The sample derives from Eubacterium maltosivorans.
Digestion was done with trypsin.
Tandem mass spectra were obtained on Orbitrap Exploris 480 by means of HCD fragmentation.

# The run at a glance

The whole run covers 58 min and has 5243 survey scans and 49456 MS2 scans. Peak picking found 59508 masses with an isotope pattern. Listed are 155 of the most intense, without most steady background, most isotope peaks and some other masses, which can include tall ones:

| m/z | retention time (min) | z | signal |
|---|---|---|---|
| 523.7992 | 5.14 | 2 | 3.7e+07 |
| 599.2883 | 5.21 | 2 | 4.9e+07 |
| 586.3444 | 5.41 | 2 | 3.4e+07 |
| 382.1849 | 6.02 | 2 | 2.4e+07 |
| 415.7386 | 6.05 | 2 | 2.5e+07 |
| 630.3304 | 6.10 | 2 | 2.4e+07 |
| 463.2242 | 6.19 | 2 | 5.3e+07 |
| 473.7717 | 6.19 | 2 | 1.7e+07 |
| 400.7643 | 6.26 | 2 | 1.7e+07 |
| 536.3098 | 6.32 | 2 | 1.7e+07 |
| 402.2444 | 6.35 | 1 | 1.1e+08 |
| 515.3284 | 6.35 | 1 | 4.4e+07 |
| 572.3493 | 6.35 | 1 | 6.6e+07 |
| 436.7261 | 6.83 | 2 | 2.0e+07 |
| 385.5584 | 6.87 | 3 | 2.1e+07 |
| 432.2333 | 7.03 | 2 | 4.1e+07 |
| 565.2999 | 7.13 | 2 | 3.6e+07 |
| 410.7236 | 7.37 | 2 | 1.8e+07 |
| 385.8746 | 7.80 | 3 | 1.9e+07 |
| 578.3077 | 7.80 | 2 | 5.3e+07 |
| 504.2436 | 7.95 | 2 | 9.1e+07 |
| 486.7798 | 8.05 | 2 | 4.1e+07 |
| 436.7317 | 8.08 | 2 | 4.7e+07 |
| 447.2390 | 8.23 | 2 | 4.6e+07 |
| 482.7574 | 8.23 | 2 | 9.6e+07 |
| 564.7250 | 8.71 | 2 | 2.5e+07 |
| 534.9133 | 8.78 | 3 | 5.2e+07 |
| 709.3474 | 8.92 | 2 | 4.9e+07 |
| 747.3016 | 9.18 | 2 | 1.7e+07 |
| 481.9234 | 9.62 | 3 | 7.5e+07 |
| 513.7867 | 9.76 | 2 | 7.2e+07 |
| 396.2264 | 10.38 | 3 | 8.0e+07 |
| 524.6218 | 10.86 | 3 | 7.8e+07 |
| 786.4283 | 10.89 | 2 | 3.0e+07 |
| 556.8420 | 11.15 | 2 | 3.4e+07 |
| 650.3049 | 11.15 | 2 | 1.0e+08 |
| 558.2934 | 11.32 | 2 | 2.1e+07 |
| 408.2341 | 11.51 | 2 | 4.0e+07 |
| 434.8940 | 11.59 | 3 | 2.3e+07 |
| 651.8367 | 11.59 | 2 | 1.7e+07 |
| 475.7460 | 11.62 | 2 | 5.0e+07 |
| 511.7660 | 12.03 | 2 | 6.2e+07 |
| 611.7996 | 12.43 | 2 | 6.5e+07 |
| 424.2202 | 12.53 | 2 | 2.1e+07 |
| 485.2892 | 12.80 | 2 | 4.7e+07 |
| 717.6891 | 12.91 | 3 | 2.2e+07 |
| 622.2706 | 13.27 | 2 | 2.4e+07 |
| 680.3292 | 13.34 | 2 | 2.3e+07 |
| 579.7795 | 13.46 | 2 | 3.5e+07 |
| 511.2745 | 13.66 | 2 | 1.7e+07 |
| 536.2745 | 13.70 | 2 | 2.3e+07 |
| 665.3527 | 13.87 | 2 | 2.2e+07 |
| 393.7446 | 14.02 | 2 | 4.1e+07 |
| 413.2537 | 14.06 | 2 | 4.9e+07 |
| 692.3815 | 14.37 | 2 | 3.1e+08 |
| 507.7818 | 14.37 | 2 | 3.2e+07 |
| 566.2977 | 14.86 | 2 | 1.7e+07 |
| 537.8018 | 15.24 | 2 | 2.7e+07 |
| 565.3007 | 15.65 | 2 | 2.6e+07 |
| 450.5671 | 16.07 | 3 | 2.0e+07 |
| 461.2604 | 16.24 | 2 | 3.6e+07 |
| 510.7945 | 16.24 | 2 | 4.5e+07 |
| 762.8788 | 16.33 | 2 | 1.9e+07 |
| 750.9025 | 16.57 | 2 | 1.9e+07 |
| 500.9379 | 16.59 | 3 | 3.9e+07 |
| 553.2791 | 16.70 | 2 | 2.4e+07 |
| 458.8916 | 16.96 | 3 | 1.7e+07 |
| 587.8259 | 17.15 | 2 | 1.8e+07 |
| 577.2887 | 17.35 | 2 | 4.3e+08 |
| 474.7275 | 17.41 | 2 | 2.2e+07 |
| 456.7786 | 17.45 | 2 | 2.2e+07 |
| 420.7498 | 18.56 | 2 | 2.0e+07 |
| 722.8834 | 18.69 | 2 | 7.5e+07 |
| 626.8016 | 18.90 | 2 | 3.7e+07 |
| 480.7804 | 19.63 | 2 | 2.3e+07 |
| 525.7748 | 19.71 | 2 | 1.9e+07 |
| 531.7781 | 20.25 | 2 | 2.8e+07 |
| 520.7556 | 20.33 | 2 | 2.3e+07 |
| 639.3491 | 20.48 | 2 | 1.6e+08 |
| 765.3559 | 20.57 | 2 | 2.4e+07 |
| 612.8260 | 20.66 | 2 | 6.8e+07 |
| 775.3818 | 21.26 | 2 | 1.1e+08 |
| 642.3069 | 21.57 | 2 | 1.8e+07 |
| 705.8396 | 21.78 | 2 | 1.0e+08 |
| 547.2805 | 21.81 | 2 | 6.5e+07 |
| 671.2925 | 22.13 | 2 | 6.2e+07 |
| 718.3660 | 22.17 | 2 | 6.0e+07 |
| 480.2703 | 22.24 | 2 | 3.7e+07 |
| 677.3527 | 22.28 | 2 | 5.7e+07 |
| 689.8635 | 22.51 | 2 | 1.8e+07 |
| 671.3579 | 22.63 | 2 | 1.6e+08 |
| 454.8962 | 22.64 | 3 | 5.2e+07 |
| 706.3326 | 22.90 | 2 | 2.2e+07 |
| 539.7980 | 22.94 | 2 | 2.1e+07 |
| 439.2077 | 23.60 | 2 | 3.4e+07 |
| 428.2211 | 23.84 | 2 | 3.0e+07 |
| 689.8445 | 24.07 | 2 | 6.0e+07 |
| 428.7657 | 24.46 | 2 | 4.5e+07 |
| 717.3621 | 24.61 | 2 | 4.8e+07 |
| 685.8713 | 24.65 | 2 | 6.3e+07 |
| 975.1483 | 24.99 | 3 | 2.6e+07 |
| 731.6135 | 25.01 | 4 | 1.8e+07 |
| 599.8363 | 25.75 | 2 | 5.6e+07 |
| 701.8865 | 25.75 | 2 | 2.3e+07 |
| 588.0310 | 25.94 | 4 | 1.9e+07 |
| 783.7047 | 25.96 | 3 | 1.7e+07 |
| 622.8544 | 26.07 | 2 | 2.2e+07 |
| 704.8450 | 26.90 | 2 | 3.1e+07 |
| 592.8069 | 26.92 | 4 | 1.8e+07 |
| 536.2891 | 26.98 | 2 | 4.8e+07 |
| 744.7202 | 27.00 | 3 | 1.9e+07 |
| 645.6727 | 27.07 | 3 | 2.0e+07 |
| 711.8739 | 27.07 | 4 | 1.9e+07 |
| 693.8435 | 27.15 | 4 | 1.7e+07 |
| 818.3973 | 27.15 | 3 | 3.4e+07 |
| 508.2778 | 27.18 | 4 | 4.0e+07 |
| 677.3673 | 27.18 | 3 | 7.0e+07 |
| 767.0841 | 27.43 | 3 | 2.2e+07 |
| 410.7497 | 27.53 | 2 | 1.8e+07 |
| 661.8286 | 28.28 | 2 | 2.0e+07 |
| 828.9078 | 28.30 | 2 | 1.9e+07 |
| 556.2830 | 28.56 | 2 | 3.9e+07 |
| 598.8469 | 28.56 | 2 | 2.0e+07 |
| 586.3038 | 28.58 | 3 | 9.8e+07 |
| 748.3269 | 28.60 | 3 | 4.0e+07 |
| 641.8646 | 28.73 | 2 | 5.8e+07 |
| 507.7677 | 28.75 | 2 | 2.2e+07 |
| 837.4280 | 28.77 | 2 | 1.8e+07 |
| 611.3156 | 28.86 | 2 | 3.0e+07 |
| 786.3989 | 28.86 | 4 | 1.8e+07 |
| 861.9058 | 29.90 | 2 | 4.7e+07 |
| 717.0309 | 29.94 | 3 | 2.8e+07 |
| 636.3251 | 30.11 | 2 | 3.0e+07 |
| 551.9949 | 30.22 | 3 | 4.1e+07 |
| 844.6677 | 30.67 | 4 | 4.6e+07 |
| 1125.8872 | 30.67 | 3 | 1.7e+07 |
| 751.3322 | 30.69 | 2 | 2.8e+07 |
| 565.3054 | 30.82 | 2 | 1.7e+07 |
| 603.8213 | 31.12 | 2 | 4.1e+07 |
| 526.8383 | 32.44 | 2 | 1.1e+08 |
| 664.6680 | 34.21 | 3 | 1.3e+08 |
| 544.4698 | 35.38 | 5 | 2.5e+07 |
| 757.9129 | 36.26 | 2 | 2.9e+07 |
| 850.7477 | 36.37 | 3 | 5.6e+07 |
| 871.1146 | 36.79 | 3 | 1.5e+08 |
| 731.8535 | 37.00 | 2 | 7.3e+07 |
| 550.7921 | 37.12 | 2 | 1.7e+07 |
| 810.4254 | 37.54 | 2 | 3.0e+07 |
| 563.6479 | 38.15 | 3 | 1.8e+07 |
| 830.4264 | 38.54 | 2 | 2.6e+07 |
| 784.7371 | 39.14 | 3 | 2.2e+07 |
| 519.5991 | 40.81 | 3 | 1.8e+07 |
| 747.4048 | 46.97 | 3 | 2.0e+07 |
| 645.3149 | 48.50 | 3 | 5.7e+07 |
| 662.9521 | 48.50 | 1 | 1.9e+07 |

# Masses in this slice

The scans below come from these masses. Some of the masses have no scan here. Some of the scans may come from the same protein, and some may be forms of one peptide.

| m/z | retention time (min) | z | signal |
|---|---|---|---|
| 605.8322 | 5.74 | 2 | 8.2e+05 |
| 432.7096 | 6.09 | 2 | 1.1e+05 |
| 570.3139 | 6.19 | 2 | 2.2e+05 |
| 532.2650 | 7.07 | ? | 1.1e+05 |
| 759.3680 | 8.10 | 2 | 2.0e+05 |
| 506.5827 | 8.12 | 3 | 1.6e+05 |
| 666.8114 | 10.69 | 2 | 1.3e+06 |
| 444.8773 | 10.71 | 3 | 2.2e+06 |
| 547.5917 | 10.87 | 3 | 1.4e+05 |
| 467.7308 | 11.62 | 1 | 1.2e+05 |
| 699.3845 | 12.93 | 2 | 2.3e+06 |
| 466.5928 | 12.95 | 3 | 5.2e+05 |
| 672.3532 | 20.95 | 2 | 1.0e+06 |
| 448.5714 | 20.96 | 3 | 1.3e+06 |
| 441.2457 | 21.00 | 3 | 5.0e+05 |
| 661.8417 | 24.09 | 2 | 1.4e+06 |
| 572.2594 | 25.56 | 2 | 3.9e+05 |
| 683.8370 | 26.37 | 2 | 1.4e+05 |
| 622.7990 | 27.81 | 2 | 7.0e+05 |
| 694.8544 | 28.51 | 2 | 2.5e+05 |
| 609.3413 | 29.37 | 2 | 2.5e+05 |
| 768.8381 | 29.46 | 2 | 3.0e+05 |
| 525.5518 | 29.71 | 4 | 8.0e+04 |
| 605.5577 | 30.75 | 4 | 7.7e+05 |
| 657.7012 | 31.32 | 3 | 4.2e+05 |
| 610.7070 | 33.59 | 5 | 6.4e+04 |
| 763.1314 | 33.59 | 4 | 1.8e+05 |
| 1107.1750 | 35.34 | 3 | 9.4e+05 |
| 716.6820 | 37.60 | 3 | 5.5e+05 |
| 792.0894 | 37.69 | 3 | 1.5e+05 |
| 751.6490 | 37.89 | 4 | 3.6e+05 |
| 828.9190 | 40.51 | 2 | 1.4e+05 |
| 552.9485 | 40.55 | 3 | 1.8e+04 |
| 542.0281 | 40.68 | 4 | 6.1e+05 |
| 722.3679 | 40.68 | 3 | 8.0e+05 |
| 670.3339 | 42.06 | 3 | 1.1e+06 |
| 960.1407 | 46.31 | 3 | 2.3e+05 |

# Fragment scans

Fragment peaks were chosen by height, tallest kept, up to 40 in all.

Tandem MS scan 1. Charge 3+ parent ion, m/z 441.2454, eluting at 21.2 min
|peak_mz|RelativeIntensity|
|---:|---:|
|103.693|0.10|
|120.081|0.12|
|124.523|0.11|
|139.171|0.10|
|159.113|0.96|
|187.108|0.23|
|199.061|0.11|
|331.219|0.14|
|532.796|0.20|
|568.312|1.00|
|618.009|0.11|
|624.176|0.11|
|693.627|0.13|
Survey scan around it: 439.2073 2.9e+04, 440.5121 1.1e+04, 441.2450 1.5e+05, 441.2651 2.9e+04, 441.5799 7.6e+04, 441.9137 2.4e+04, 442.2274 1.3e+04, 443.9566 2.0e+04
Ion assignments: 120.081 -> immonium F; 159.113 -> a2; 187.108 -> b2; 331.219 -> y2; 532.796 -> y9^2; 568.312 -> y10^2
Interpretation: SVATFSLAVDRR
Reliability: fairly confident
Not ruled out: none
From: Single-stranded DNA-binding protein (CPZ25_013170, A0A4P9CBM4)

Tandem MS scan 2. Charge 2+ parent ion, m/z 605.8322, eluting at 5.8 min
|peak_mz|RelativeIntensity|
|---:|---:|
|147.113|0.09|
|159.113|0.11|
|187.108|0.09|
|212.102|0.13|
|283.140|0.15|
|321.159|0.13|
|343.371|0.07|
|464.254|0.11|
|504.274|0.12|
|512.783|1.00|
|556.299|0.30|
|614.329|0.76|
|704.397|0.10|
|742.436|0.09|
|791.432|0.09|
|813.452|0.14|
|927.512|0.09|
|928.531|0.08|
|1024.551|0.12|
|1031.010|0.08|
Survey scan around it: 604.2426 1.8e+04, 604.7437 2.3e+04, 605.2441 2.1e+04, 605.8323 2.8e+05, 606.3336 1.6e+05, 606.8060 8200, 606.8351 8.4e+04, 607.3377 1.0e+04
Ion assignments: 147.113 -> y1; 159.113 -> a2; 187.108 -> b2; 212.102 -> internal PN; 283.140 -> internal PNA; 321.159 -> y2; 464.254 -> y8^2; 504.274 -> y9-NH3^2; 512.783 -> y9^2; 556.299 -> y10^2; 614.329 -> y5; 742.436 -> y6; 791.432 -> b8; 813.452 -> y7; 927.512 -> y8; 1024.551 -> y9
Interpretation: VSPNAKPPVC[+71.0371]K
Reliability: fairly confident
Not ruled out: none
From: Translation initiation factor IF-3 (infC, A0A4P9C753)

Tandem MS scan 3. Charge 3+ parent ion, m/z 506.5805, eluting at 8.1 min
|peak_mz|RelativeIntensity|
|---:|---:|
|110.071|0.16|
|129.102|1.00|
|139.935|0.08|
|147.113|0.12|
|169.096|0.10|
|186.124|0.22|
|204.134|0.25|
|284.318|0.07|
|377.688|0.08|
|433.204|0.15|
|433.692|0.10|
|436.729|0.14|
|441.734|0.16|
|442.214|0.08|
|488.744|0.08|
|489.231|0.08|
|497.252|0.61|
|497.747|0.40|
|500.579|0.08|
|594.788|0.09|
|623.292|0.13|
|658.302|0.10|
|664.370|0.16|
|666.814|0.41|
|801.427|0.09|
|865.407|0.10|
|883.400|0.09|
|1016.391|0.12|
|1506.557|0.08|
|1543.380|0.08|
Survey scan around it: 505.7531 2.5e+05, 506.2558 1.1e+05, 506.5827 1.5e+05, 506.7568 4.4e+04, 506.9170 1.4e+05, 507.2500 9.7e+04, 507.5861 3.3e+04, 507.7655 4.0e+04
Ion assignments: 110.071 -> immonium H; 129.102 -> y1-H2O; 147.113 -> y1; 169.096 -> b2-NH3; 186.124 -> b2; 204.134 -> y2; 436.729 -> y8^2; 500.579 -> precursor-H2O^3; 594.788 -> y11^2; 623.292 -> y12^2; 658.302 -> y13-NH3^2; 664.370 -> y6; 666.814 -> y13^2; 801.427 -> y7
Interpretation: GKSGSNDAHAEFLGK
Reliability: confident
Not ruled out: none
From: M18 family aminopeptidase (CPZ25_005430, A0A4P9C837)

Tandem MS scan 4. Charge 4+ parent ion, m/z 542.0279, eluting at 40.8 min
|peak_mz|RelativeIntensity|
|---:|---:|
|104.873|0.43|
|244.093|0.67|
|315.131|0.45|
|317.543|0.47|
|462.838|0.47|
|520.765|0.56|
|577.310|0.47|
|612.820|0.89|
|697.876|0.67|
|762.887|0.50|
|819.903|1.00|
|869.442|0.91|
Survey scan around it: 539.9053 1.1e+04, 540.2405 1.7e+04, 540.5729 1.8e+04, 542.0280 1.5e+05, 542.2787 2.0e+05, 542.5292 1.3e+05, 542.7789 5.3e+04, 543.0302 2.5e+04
Ion assignments: 244.093 -> b2; 315.131 -> b3; 520.765 -> y8^2; 577.310 -> y9^2; 612.820 -> y10^2; 697.876 -> y12^2; 819.903 -> y14^2; 869.442 -> y15^2
Interpretation: NEALVDEAVALMKDEYAKR
Reliability: fairly confident
Not ruled out: none
From: Phosphoglycolate phosphatase (CPZ25_015365, A0A4P9CAL7)

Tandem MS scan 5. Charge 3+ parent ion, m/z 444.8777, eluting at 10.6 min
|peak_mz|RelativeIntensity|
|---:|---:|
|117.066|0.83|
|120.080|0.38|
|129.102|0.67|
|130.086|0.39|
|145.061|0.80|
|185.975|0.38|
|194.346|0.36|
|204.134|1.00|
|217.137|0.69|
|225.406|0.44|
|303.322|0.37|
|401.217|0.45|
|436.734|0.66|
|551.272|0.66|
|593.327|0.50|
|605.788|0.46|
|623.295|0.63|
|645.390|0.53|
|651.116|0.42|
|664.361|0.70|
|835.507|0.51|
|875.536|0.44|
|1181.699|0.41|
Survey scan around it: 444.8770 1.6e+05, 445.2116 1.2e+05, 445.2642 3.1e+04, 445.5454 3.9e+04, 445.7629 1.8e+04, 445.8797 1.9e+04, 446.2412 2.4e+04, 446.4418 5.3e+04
Relative to scan 3, the neutral mass is about 185.11 Da lighter. Recurring here: scan 3's y2, y6, y8^2 and y12^2.
Ion assignments: 117.066 -> a2; 120.080 -> immonium F; 129.102 -> y1-H2O; 130.086 -> y1-NH3; 145.061 -> b2; 204.134 -> y2; 401.217 -> y7^2; 436.734 -> y8^2; 551.272 -> y10^2; 593.327 -> y5; 623.295 -> y12^2; 664.361 -> y6
Interpretation: SGSNDAHAEFLGK
Reliability: confident
Not ruled out: none
From: M18 family aminopeptidase (CPZ25_005430, A0A4P9C837)

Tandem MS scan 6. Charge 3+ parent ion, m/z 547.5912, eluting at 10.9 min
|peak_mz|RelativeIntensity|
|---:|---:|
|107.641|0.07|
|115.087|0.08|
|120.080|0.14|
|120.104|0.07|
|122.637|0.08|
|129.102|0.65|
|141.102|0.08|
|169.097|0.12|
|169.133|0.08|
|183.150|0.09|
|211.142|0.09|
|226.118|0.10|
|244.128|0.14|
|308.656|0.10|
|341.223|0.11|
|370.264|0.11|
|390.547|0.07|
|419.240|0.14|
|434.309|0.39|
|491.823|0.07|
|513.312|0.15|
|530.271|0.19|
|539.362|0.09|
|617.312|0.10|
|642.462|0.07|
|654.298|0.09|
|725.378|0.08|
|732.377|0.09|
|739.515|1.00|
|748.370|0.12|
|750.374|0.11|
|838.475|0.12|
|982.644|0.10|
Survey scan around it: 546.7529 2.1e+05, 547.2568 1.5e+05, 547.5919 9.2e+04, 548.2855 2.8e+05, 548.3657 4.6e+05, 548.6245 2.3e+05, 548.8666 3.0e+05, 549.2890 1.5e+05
Ion assignments: none
Interpretation: unknown

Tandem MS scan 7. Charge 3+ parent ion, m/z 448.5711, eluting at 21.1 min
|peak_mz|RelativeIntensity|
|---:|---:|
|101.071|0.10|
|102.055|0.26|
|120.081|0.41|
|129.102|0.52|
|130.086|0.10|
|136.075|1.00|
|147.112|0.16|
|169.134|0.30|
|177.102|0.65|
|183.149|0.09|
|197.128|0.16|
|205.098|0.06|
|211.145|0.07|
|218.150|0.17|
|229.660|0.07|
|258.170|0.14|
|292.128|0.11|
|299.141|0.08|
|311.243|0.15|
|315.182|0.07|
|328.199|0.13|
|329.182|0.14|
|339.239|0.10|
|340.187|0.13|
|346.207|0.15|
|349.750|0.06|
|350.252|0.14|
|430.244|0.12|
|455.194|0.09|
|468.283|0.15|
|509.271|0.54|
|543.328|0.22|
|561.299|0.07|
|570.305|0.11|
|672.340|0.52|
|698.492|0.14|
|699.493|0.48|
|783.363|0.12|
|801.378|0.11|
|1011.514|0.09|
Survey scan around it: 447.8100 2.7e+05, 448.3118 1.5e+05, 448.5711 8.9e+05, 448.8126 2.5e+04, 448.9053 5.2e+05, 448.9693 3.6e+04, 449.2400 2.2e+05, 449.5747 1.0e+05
Ion assignments: 101.071 -> immonium Q; 102.055 -> immonium E; 120.081 -> immonium F; 129.102 -> y1-H2O; 130.086 -> y1-NH3; 136.075 -> immonium Y; 147.112 -> y1; 177.102 -> a2; 183.149 -> internal PL-CO; 205.098 -> b2; 211.145 -> internal PL; 218.150 -> y2; 292.128 -> internal YQ; 315.182 -> b3-H2O; 328.199 -> y3-H2O; 329.182 -> y3-NH3; 339.239 -> internal KPL; 340.187 -> internal PLE; 346.207 -> y3; 430.244 -> b4; 455.194 -> internal YYQ; 468.283 -> internal KPLE; 509.271 -> y4; 543.328 -> b5; 561.299 -> y9-H2O^2; 570.305 -> y9^2; 672.340 -> y5; 783.363 -> y6-H2O; 801.378 -> y6; 1011.514 -> y8
Interpretation: GFKPLEYYQAK
Reliability: confident
Not ruled out: none
From: M18 family aminopeptidase (CPZ25_005430, A0A4P9C837)

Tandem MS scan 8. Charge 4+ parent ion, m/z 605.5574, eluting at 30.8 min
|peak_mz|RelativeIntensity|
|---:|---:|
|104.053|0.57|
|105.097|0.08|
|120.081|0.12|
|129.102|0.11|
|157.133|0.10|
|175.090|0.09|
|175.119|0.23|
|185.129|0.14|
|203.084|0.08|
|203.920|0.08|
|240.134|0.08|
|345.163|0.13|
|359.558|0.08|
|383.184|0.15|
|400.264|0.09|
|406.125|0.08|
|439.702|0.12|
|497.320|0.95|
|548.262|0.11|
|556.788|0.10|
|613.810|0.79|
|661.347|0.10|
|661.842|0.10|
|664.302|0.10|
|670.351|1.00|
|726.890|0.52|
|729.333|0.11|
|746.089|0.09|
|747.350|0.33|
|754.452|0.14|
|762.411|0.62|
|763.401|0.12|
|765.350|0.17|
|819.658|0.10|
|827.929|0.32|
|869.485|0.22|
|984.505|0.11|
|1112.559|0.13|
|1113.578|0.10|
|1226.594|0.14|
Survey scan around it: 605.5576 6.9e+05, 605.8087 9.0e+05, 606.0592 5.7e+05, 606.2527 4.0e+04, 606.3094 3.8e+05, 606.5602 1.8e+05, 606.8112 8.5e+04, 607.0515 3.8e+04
Ion assignments: 104.053 -> immonium M; 120.081 -> immonium F; 157.133 -> internal AI-CO; 175.090 -> internal MA-CO; 175.119 -> y1; 185.129 -> internal AI; 203.084 -> internal MA; 345.163 -> b3; 400.264 -> y3; 497.320 -> y4; 548.262 -> y9-NH3^2; 556.788 -> y9^2; 613.810 -> y10^2; 661.347 -> y11-H2O^2; 661.842 -> y11-NH3^2; 664.302 -> b6; 670.351 -> y11^2; 726.890 -> y12^2; 747.350 -> b7-H2O; 754.452 -> y6; 762.411 -> y13^2; 765.350 -> b7; 827.929 -> y14^2; 869.485 -> y7; 984.505 -> y8; 1112.559 -> y9; 1226.594 -> y10
Interpretation: VC[+71.0371]AFTATMAILNQDDEKPPKR
Reliability: tentative
Not ruled out: none
From: M18 family aminopeptidase (CPZ25_005430, A0A4P9C837), if the peptide is right

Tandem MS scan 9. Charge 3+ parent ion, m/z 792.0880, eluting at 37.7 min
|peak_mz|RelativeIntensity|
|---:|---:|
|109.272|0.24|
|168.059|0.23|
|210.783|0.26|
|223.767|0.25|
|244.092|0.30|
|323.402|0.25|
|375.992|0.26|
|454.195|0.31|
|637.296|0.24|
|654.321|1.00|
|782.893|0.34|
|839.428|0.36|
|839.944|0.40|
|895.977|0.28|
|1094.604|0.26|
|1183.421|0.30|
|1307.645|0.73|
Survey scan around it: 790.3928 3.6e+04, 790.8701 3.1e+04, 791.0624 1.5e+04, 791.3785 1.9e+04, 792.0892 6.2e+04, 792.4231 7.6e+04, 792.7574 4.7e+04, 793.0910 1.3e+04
Ion assignments: 244.092 -> b3; 454.195 -> b5-NH3; 654.321 -> y12^2; 782.893 -> y15^2; 839.428 -> y16^2; 895.977 -> y17^2; 1094.604 -> y21^2; 1307.645 -> y12
Interpretation: GEGLNLIIGSIPYSDKDIGDAVK
Reliability: fairly confident
Not ruled out: none
From: M18 family aminopeptidase (CPZ25_005430, A0A4P9C837)

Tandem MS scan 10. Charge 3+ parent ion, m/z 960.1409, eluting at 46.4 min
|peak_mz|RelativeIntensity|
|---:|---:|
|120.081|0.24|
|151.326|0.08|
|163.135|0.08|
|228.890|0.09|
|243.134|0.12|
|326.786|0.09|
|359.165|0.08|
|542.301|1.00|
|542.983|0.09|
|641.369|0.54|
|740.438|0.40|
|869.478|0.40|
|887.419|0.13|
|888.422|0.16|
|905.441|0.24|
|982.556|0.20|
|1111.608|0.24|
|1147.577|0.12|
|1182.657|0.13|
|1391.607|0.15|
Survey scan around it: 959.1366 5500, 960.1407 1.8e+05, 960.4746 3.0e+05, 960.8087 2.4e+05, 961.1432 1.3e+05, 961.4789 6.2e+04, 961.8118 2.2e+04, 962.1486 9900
Ion assignments: 120.081 -> immonium F; 243.134 -> internal IE; 542.301 -> y6; 641.369 -> y7; 740.438 -> y8; 869.478 -> y9; 887.419 -> b8-H2O; 888.422 -> b8-NH3; 905.441 -> b8; 982.556 -> y10; 1111.608 -> y11; 1147.577 -> b10; 1182.657 -> y12; 1391.607 -> b12
Interpretation: QLNDTYGIIEEDFASAELEVVPAGAAR
Reliability: fairly confident
Not ruled out: none
From: M18 family aminopeptidase (CPZ25_005430, A0A4P9C837)

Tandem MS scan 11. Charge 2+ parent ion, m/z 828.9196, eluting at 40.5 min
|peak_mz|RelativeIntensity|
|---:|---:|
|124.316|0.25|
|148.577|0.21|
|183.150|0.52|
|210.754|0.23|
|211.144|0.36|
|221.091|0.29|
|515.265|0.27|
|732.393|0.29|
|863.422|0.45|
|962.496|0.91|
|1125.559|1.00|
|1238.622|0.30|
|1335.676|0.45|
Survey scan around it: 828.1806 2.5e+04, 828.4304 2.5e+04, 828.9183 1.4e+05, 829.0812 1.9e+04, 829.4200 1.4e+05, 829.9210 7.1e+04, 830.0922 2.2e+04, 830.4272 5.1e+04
Ion assignments: 183.150 -> internal PL-CO; 211.144 -> internal PL; 221.091 -> b2; 732.393 -> y6; 863.422 -> y7; 962.496 -> y8; 1125.559 -> y9; 1238.622 -> y10; 1335.676 -> y11
Interpretation: YGTPLYVMSEDILR
Reliability: confident
Not ruled out: none
From: Diaminopimelate decarboxylase (lysA, A0A2A5TG54)

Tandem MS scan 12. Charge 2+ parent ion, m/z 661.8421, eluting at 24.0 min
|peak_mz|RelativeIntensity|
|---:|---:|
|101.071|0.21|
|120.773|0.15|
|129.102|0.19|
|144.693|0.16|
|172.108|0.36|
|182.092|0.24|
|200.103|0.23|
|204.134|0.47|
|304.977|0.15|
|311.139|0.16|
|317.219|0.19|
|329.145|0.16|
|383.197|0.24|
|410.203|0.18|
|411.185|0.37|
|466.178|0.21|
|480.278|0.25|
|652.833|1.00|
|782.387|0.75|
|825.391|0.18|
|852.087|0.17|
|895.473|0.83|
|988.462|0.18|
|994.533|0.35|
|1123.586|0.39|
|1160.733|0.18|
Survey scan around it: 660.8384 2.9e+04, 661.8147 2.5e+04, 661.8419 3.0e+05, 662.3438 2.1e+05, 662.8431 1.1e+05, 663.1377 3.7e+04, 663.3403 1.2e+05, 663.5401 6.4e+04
Ion assignments: 101.071 -> a1; 129.102 -> y1-H2O; 172.108 -> a2; 182.092 -> b2-H2O; 200.103 -> b2; 204.134 -> y2; 311.139 -> b3-H2O; 317.219 -> y3; 329.145 -> b3; 410.203 -> b4-H2O; 411.185 -> b4-NH3; 466.178 -> internal C[+71.0371]QY; 480.278 -> y4; 652.833 -> precursor-H2O^2; 782.387 -> y6; 825.391 -> b7-H2O; 895.473 -> y7; 988.462 -> b8-H2O; 994.533 -> y8; 1123.586 -> y9
Interpretation: QAEVIC[+71.0371]QYLGK
Reliability: leaning
Not ruled out: none
From: Single-stranded DNA-binding protein (CPZ25_013170, A0A4P9CBM4), if the peptide is right

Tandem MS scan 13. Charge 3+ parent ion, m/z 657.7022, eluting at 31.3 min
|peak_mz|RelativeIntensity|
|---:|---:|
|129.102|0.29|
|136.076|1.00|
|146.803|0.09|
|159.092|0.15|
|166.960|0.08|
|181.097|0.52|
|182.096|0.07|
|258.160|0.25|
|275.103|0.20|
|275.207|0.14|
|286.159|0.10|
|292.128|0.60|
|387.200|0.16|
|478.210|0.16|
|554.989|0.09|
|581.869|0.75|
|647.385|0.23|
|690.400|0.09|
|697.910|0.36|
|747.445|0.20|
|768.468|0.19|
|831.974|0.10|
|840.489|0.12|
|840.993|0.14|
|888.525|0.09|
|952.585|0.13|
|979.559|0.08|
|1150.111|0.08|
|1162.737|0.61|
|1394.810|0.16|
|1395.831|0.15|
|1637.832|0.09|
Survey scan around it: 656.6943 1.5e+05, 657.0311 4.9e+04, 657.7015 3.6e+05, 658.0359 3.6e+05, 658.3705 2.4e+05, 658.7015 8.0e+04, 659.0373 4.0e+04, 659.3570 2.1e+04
Ion assignments: 129.102 -> y1-H2O; 136.076 -> immonium Y; 159.092 -> immonium W; 275.103 -> b2-NH3; 275.207 -> y2; 292.128 -> b2; 387.200 -> internal WVT; 478.210 -> b3; 581.869 -> y11^2; 647.385 -> y12^2; 697.910 -> y13^2; 747.445 -> y14^2; 768.468 -> y7; 831.974 -> y15-NH3^2; 840.489 -> y15^2; 840.993 -> y15^2+i; 952.585 -> y9; 1162.737 -> y11; 1394.810 -> y13
Interpretation: YQWVTMPLALHGTVVKK
Reliability: confident
Not ruled out: none
From: M18 family aminopeptidase (CPZ25_005430, A0A4P9C837)

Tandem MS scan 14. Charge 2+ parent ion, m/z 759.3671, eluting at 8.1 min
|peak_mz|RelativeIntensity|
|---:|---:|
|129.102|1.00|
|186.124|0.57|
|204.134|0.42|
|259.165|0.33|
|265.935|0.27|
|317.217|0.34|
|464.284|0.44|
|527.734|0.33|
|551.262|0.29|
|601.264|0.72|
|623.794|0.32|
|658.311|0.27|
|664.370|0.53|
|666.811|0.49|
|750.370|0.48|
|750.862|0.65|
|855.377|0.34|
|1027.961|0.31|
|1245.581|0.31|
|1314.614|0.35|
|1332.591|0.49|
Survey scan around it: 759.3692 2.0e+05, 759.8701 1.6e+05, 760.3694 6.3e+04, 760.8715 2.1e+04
The same neutral mass as scan 3, at another charge and at about the same time. The peaks in common include that scan's b2, y2, y6 and y13^2.
Ion assignments: 129.102 -> y1-H2O; 186.124 -> b2; 204.134 -> y2; 317.217 -> y3; 464.284 -> y4; 527.734 -> b11^2; 551.262 -> y10^2; 601.264 -> b12^2; 658.311 -> y13-NH3^2; 664.370 -> y6; 666.811 -> y13^2; 750.370 -> precursor-H2O^2; 750.862 -> precursor-NH3^2; 1245.581 -> y12; 1314.614 -> b13
Interpretation: GKSGSNDAHAEFLGK
Reliability: confident
Not ruled out: none
From: M18 family aminopeptidase (CPZ25_005430, A0A4P9C837)

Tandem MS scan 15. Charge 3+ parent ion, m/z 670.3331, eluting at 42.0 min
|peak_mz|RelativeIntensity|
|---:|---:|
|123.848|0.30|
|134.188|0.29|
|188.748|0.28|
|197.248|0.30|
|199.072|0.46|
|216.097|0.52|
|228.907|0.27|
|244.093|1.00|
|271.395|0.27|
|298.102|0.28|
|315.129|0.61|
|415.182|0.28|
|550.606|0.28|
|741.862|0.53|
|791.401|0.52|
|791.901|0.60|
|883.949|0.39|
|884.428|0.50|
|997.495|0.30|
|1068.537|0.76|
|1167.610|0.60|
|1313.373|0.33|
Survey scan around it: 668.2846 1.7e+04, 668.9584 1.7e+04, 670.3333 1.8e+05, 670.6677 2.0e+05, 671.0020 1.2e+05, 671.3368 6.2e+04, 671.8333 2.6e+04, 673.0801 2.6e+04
Compared with scan 4, the neutral mass is about 156.11 Da lighter. Shared peaks include scan 4's b2 and b3. Moved by the same mass, divided by the ion's charge: scan 4's y14^2 to 741.862 (y13^2 here), y15^2 to 791.401 (y14^2 here).
Ion assignments: 216.097 -> a2; 244.093 -> b2; 298.102 -> b3-NH3; 315.129 -> b3; 415.182 -> internal VDEA; 741.862 -> y13^2; 791.401 -> y14^2; 791.901 -> y14^2+i; 884.428 -> y7; 997.495 -> y8; 1068.537 -> y9; 1167.610 -> y10
Interpretation: NEALVDEAVALMKDEYAK
Reliability: fairly confident
Not ruled out: none
From: Phosphoglycolate phosphatase (CPZ25_015365, A0A4P9CAL7)

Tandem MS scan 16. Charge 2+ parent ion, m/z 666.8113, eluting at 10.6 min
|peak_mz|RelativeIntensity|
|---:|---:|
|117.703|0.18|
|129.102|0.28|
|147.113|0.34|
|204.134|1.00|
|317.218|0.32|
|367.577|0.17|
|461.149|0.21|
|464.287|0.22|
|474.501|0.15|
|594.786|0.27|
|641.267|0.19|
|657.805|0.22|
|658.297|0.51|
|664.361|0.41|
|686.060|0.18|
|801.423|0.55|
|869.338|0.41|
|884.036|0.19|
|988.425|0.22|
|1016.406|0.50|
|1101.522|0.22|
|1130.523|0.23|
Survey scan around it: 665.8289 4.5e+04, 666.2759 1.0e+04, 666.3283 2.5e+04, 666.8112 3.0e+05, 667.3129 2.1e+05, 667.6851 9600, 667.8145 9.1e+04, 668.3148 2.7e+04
Compared with scan 14, the neutral mass is about 185.11 Da lighter. Shared peaks include that scan's y2, y3, y4 and y6.
Ion assignments: 129.102 -> y1-H2O; 147.113 -> y1; 204.134 -> y2; 317.218 -> y3; 464.287 -> y4; 594.786 -> y11^2; 657.805 -> precursor-H2O^2; 658.297 -> precursor-NH3^2; 664.361 -> y6; 801.423 -> y7; 869.338 -> b9; 1016.406 -> b10; 1101.522 -> y10
Interpretation: SGSNDAHAEFLGK
Reliability: confident
Not ruled out: none
From: M18 family aminopeptidase (CPZ25_005430, A0A4P9C837)

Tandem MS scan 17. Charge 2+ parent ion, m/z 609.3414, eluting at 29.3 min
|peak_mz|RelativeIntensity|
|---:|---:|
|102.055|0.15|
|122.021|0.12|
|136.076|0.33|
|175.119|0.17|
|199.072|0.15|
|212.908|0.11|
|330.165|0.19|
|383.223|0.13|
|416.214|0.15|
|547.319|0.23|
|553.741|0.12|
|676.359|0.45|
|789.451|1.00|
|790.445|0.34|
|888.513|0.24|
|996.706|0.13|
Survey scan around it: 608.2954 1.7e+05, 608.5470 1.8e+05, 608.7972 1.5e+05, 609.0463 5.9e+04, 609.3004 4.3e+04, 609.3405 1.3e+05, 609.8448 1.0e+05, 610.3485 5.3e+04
Ion assignments: 102.055 -> a1; 175.119 -> y1; 199.072 -> b2-H2O; 330.165 -> b3; 547.319 -> y5; 676.359 -> y6; 789.451 -> y7; 888.513 -> y8
Interpretation: ESLVLEITGTR
Reliability: confident
Not ruled out: none
From: Acetolactate synthase small subunit (CPZ25_006610, A0A4P9C6H8)

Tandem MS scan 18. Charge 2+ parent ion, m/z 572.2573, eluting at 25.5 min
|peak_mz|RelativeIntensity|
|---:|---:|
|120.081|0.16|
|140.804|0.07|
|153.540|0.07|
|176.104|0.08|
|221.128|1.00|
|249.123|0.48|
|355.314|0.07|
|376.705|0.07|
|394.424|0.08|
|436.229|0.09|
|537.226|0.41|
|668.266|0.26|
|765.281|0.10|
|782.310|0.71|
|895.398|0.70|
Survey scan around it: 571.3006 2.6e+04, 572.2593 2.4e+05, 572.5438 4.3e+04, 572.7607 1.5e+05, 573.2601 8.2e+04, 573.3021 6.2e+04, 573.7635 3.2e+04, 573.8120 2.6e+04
Ion assignments: 120.081 -> immonium F; 221.128 -> a2; 249.123 -> b2; 537.226 -> y4; 668.266 -> y5; 765.281 -> y6-NH3; 782.310 -> y6; 895.398 -> y7
Interpretation: TFLNMGMC[+71.0371]R
Reliability: leaning
Not ruled out: none
From: Diaminopimelate decarboxylase (lysA, A0A2A5TG54), if the peptide is right

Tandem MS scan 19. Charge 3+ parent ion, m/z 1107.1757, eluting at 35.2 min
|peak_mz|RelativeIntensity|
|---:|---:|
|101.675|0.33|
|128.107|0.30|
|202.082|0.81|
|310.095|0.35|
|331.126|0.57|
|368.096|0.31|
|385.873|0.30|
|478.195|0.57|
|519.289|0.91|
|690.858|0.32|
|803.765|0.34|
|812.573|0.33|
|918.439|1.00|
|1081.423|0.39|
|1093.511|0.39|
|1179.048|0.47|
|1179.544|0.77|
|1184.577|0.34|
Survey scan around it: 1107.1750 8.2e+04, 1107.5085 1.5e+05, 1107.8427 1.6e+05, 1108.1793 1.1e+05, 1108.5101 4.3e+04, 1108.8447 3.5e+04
Ion assignments: 202.082 -> b2; 331.126 -> b3; 478.195 -> b4; 519.289 -> y5; 918.439 -> y17^2; 1179.048 -> y22^2; 1179.544 -> y22^2+i
Interpretation: NSEFLSADVTAAYDPNFSGTHDLYNAPFAGK
Reliability: tentative
Not ruled out: none
From: M18 family aminopeptidase (CPZ25_005430, A0A4P9C837), if the peptide is right

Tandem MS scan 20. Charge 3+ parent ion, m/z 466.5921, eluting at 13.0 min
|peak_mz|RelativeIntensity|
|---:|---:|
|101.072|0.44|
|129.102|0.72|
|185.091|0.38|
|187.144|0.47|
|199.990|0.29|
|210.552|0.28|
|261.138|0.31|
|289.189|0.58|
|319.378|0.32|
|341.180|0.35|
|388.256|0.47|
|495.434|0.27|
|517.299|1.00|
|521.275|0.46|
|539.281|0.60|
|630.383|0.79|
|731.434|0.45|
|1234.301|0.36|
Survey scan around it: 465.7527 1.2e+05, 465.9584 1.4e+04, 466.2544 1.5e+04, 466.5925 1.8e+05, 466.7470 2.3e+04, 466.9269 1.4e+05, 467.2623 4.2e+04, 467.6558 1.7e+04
Ion assignments: 101.072 -> immonium Q; 129.102 -> y1-H2O; 261.138 -> b5-H2O^2; 289.189 -> y3; 341.180 -> b3; 388.256 -> y4; 517.299 -> y5; 521.275 -> b5-H2O; 539.281 -> b5; 630.383 -> y6; 731.434 -> y7
Interpretation: KPDPTQTLEVAAK
Reliability: confident
Not ruled out: none
From: Phosphoglycolate phosphatase (CPZ25_015365, A0A4P9CAL7)

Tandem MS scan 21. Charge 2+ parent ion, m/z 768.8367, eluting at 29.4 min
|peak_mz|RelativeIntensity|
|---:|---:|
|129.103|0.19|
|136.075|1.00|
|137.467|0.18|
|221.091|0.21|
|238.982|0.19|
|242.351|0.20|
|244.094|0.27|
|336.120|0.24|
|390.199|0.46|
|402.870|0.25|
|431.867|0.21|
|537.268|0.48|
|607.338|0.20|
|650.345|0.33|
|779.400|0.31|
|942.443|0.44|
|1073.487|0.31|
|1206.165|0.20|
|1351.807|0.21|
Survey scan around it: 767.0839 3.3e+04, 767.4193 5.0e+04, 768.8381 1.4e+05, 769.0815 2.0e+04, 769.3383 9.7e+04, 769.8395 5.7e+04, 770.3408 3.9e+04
Ion assignments: 129.103 -> y1-H2O; 136.075 -> immonium Y; 221.091 -> b2; 244.094 -> internal DQ; 336.120 -> b3; 390.199 -> y3; 537.268 -> y4; 650.345 -> y5; 779.400 -> y6; 942.443 -> y7; 1073.487 -> y8
Interpretation: YGDQMYEIFNEK
Reliability: confident
Not ruled out: none
From: Phosphoglycolate phosphatase (CPZ25_015365, A0A4P9CAL7)

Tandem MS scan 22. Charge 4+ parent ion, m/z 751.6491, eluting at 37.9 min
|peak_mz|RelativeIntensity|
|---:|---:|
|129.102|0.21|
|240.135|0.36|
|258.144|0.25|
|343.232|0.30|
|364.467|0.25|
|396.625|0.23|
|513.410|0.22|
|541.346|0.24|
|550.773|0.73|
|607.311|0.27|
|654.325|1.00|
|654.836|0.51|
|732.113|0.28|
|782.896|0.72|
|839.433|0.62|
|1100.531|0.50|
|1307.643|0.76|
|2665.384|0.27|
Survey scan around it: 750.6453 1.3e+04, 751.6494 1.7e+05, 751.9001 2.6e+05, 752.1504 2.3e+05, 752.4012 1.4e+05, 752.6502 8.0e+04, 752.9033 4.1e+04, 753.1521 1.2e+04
Compared with scan 9, the neutral mass is about 629.33 Da heavier. The peaks in common include scan 9's y12, y12^2, y15^2 and y16^2.
Ion assignments: 129.102 -> y1-H2O; 240.135 -> internal IGS-H2O; 258.144 -> internal IGS; 550.773 -> b11^2; 607.311 -> b12^2; 654.325 -> y12^2; 782.896 -> y15^2; 839.433 -> y16^2; 1100.531 -> b11; 1307.643 -> y12
Interpretation: MAEGIKGEGLNLIIGSIPYSDKDIGDAVK
Reliability: tentative
Not ruled out: none
From: M18 family aminopeptidase (CPZ25_005430, A0A4P9C837), if the peptide is right

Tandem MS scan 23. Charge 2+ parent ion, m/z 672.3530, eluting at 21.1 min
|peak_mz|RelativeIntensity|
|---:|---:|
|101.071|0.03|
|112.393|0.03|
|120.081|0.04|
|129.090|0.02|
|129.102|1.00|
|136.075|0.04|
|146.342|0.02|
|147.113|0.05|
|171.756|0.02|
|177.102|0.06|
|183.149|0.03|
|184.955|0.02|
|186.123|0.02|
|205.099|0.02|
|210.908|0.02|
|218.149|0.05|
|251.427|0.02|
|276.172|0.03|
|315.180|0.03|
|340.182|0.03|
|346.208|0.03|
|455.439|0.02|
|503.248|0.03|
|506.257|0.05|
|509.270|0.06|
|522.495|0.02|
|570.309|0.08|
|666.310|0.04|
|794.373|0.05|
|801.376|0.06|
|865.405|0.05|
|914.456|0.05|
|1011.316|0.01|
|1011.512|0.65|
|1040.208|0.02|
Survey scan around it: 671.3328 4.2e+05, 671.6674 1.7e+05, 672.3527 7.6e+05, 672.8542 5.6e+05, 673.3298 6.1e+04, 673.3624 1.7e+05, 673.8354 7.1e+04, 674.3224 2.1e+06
Same neutral mass as scan 7, in a different charge state and at about the same time. Recurring here: that scan's b2, y1, y2, y3, y4, y6, y8 and y9^2.
Ion assignments: 101.071 -> immonium Q; 120.081 -> immonium F; 129.102 -> y1-H2O; 136.075 -> immonium Y; 147.113 -> y1; 177.102 -> a2; 205.099 -> b2; 218.149 -> y2; 276.172 -> internal FK; 315.180 -> b3-H2O; 346.208 -> y3; 503.248 -> internal PLEY; 506.257 -> y8^2; 509.270 -> y4; 570.309 -> y9^2; 666.310 -> internal PLEYY; 794.373 -> internal PLEYYQ; 801.376 -> y6; 914.456 -> y7; 1011.512 -> y8
Interpretation: GFKPLEYYQAK
Reliability: confident
Not ruled out: none
From: M18 family aminopeptidase (CPZ25_005430, A0A4P9C837)

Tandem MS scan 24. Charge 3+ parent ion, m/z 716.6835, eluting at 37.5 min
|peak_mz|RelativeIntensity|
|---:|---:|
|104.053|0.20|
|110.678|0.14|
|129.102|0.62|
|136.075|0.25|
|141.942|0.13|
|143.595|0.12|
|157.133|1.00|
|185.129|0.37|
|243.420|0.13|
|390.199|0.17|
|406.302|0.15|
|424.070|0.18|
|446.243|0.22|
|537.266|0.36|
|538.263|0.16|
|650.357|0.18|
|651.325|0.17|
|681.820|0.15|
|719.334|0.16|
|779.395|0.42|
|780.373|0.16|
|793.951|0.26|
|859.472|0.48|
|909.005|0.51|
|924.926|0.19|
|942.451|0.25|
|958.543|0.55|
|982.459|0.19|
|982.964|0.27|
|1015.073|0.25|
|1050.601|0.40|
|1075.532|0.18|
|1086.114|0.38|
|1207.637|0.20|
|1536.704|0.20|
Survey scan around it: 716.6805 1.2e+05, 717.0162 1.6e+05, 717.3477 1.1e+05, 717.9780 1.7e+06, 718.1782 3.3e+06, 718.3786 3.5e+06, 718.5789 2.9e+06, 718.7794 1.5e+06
Against scan 21, this peptide measures about 611.37 Da heavier. Recurring here: scan 21's y3, y4, y5, y6 and y7.
Ion assignments: 104.053 -> immonium M; 129.102 -> y1-H2O; 136.075 -> immonium Y; 157.133 -> a2; 185.129 -> b2; 390.199 -> y3; 537.266 -> y4; 650.357 -> y5; 779.395 -> y6; 942.451 -> y7; 982.459 -> y16^2; 982.964 -> y16^2+i; 1075.532 -> b10
Interpretation: AIDALKYGDQMYEIFNEK
Reliability: fairly confident
Not ruled out: none
From: Phosphoglycolate phosphatase (CPZ25_015365, A0A4P9CAL7)

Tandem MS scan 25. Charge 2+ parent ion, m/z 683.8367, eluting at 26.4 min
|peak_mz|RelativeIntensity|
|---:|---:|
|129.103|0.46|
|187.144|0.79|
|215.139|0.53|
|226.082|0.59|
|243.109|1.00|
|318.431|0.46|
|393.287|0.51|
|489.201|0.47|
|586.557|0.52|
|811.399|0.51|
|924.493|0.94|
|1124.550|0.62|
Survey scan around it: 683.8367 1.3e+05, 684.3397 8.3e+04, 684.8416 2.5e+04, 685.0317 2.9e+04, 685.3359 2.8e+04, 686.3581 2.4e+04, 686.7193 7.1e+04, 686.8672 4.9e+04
Ion assignments: 129.103 -> y1-H2O; 226.082 -> b2-NH3; 243.109 -> b2; 811.399 -> y7; 924.493 -> y8; 1124.550 -> y10
Interpretation: NQAELEMALGYK
Reliability: fairly confident
Not ruled out: none
From: Diaminopimelate decarboxylase (lysA, A0A2A5TG54)

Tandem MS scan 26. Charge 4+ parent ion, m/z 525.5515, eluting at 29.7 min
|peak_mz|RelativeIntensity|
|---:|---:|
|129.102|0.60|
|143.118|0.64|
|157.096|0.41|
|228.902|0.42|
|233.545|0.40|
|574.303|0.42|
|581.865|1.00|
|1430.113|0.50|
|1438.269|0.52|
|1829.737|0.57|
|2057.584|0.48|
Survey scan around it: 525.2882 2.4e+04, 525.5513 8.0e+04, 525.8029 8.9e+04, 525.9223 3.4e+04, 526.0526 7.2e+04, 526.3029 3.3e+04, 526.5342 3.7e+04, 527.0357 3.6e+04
Ion assignments: 129.102 -> y1-H2O; 574.303 -> b9^2; 581.865 -> y11^2
Interpretation: KYQWVTMPLALHGTVVKK
Reliability: tentative
Not ruled out: none
From: M18 family aminopeptidase (CPZ25_005430, A0A4P9C837), if the peptide is right

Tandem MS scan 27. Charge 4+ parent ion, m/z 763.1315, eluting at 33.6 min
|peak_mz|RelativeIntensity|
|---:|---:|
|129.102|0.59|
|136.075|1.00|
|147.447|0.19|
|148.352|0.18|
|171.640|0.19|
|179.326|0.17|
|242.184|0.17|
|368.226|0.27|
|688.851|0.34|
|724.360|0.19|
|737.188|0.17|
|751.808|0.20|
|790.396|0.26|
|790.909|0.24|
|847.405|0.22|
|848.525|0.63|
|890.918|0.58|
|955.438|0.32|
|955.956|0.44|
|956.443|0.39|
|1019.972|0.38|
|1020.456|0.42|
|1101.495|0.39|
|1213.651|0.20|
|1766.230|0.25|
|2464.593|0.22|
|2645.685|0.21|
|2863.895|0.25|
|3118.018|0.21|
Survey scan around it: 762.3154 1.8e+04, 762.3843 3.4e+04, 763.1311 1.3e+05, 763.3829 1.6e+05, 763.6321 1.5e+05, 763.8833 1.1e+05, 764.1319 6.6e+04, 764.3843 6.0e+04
Ion assignments: 129.102 -> y1-H2O; 136.075 -> immonium Y; 242.184 -> y2-H2O; 368.226 -> b7^2; 688.851 -> y11^2; 724.360 -> y12^2; 847.405 -> y14^2; 848.525 -> b8; 890.918 -> y15^2; 955.438 -> y16^2; 1019.972 -> y17^2; 1101.495 -> y18^2; 1213.651 -> y10
Interpretation: LDLKPAPLYEESDMAYFKTHYYGGIK
Reliability: fairly confident
Not ruled out: none
From: M18 family aminopeptidase (CPZ25_005430, A0A4P9C837)

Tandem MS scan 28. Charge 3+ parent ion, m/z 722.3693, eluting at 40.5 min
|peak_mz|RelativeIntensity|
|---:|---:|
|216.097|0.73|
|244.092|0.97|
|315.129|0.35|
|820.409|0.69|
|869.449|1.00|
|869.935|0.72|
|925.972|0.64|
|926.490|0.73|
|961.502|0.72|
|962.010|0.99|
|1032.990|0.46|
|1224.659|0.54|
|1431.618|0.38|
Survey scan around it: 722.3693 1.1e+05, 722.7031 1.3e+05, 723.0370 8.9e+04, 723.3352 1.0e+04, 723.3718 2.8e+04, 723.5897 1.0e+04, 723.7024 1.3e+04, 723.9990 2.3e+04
Same neutral mass as scan 4, at another charge and at about the same time. Shared peaks include scan 4's b2, b3 and y15^2.
Ion assignments: 216.097 -> a2; 244.092 -> b2; 315.129 -> b3; 869.449 -> y15^2; 925.972 -> y16^2; 961.502 -> y17^2; 962.010 -> y17^2+i; 1224.659 -> y10
Interpretation: NEALVDEAVALMKDEYAKR
Reliability: tentative
Not ruled out: none
From: Phosphoglycolate phosphatase (CPZ25_015365, A0A4P9CAL7), if the peptide is right

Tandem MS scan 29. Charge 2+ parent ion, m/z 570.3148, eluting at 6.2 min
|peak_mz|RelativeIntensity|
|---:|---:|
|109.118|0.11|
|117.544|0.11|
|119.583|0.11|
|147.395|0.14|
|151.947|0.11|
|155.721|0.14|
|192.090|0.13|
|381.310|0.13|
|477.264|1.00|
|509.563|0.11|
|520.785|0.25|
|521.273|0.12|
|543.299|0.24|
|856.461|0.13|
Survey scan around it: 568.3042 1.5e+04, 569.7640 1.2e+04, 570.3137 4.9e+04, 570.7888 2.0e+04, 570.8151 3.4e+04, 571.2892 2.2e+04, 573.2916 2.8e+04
Against scan 2, this peptide measures about 71.03 Da lighter. Moved by the same mass, divided by the ion's charge: scan 2's y5 to 543.299, y8 to 856.461, y9^2 to 477.264, y10^2 to 520.785.
Ion assignments: 477.264 -> y9^2; 520.785 -> y10^2; 543.299 -> y5; 856.461 -> y8
Interpretation: VSPNAKPPVCK
Reliability: fairly confident
Not ruled out: none
From: Translation initiation factor IF-3 (infC, A0A4P9C753)

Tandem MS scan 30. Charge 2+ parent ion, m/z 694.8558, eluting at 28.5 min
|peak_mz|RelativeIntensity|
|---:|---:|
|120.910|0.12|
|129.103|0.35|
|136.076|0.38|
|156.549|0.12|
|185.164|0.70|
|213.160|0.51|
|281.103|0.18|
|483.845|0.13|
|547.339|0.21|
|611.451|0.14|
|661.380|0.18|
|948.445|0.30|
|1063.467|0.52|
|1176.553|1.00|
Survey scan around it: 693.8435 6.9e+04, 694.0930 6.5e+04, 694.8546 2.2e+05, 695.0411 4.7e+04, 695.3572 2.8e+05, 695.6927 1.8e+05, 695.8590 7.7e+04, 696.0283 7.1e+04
Ion assignments: 185.164 -> a2; 213.160 -> b2; 948.445 -> y7; 1063.467 -> y8; 1176.553 -> y9
Interpretation: IVIDSEWELER
Reliability: fairly confident
Not ruled out: none
From: Diaminopimelate decarboxylase (lysA, A0A2A5TG54)

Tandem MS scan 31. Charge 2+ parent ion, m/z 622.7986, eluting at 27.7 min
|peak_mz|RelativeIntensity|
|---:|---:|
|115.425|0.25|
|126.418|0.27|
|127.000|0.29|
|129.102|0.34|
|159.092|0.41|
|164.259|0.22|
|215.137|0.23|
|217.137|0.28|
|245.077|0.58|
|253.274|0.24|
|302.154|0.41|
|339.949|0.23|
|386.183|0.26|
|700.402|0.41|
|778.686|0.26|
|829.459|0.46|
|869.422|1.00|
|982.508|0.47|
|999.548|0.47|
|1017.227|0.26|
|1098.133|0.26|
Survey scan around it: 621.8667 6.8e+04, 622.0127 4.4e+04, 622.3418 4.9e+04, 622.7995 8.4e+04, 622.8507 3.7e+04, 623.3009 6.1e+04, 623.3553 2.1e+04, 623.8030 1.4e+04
Ion assignments: 159.092 -> immonium W; 245.077 -> y2-H2O; 386.183 -> b3; 869.422 -> b7; 982.508 -> b8
Interpretation: NDRIPSWLED
Reliability: leaning
Not ruled out: none
From: Diaminopimelate decarboxylase (lysA, A0A2A5TG54), if the peptide is right

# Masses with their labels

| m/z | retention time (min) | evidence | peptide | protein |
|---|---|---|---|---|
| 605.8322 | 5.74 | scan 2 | VSPNAKPPVC[+71.0371]K | infC |
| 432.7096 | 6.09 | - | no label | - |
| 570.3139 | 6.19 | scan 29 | VSPNAKPPVCK | infC |
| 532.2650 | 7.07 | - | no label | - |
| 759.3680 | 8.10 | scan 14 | GKSGSNDAHAEFLGK | M18 family aminopeptidase (A0A4P9C837) |
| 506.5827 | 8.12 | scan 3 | GKSGSNDAHAEFLGK | M18 family aminopeptidase (A0A4P9C837) |
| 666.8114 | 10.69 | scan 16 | SGSNDAHAEFLGK | M18 family aminopeptidase (A0A4P9C837) |
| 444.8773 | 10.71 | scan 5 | SGSNDAHAEFLGK | M18 family aminopeptidase (A0A4P9C837) |
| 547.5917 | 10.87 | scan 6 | no label | - |
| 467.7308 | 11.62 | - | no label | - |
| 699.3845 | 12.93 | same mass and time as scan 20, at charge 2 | KPDPTQTLEVAAK | Phosphoglycolate phosphatase (A0A4P9CAL7) |
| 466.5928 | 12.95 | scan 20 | KPDPTQTLEVAAK | Phosphoglycolate phosphatase (A0A4P9CAL7) |
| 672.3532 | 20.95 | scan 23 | GFKPLEYYQAK | M18 family aminopeptidase (A0A4P9C837) |
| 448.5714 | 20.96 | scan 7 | GFKPLEYYQAK | M18 family aminopeptidase (A0A4P9C837) |
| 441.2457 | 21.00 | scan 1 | SVATFSLAVDRR | Single-stranded DNA-binding protein (A0A4P9CBM4) |
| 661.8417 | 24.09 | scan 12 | QAEVIC[+71.0371]QYLGK (uncertain) | Single-stranded DNA-binding protein (A0A4P9CBM4), if the peptide is right |
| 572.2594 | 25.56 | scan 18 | TFLNMGMC[+71.0371]R (uncertain) | lysA, if the peptide is right |
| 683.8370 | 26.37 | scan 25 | NQAELEMALGYK | lysA |
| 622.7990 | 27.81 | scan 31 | NDRIPSWLED (uncertain) | lysA, if the peptide is right |
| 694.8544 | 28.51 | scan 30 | IVIDSEWELER | lysA |
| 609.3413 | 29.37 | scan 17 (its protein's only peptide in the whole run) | ESLVLEITGTR | Acetolactate synthase small subunit (A0A4P9C6H8) (rests on one peptide) |
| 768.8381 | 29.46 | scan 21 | YGDQMYEIFNEK | Phosphoglycolate phosphatase (A0A4P9CAL7) |
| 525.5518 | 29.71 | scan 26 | KYQWVTMPLALHGTVVKK (uncertain) | M18 family aminopeptidase (A0A4P9C837), if the peptide is right |
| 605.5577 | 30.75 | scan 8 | VC[+71.0371]AFTATMAILNQDDEKPPKR (only a guess) | M18 family aminopeptidase (A0A4P9C837), if the peptide is right |
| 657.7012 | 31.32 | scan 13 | YQWVTMPLALHGTVVKK | M18 family aminopeptidase (A0A4P9C837) |
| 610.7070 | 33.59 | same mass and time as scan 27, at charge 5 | LDLKPAPLYEESDMAYFKTHYYGGIK | M18 family aminopeptidase (A0A4P9C837) |
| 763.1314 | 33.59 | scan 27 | LDLKPAPLYEESDMAYFKTHYYGGIK | M18 family aminopeptidase (A0A4P9C837) |
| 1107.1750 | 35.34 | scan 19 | NSEFLSADVTAAYDPNFSGTHDLYNAPFAGK (uncertain) | M18 family aminopeptidase (A0A4P9C837), if the peptide is right |
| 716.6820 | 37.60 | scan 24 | AIDALKYGDQMYEIFNEK | Phosphoglycolate phosphatase (A0A4P9CAL7) |
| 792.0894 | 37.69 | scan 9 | GEGLNLIIGSIPYSDKDIGDAVK | M18 family aminopeptidase (A0A4P9C837) |
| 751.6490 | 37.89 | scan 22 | MAEGIKGEGLNLIIGSIPYSDKDIGDAVK (uncertain) | M18 family aminopeptidase (A0A4P9C837), if the peptide is right |
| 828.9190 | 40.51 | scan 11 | YGTPLYVMSEDILR | lysA |
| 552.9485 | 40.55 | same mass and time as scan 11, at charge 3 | YGTPLYVMSEDILR | lysA |
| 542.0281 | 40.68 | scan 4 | NEALVDEAVALMKDEYAKR | Phosphoglycolate phosphatase (A0A4P9CAL7) |
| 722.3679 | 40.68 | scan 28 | NEALVDEAVALMKDEYAKR (uncertain) | Phosphoglycolate phosphatase (A0A4P9CAL7), if the peptide is right |
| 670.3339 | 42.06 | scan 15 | NEALVDEAVALMKDEYAK | Phosphoglycolate phosphatase (A0A4P9CAL7) |
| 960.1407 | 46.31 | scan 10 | QLNDTYGIIEEDFASAELEVVPAGAAR | M18 family aminopeptidase (A0A4P9C837) |

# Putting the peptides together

- Scans 3, 5, 7, 9, 10, 13, 14, 16, 23 and 27: 7 peptides of M18 family aminopeptidase (CPZ25_005430, A0A4P9C837). These scans cover residues 67-77, 121-146, 148-164, 206-228, 234-260 and 391-405 of its 480 residues. Scans 8, 19, 22 and 26 may belong here too.
- Scans 4, 15, 20, 21 and 24: 5 peptides of Phosphoglycolate phosphatase (CPZ25_015365, A0A4P9CAL7). These scans cover residues 74-92, 154-166 and 222-239 of its 248 residues. Scan 28 may belong here too.
- Scans 11, 25 and 30: 3 peptides of Diaminopimelate decarboxylase (lysA, A0A2A5TG54). These scans cover residues 19-32, 103-114 and 118-128 of its 425 residues. Scans 18 and 31 may belong here too.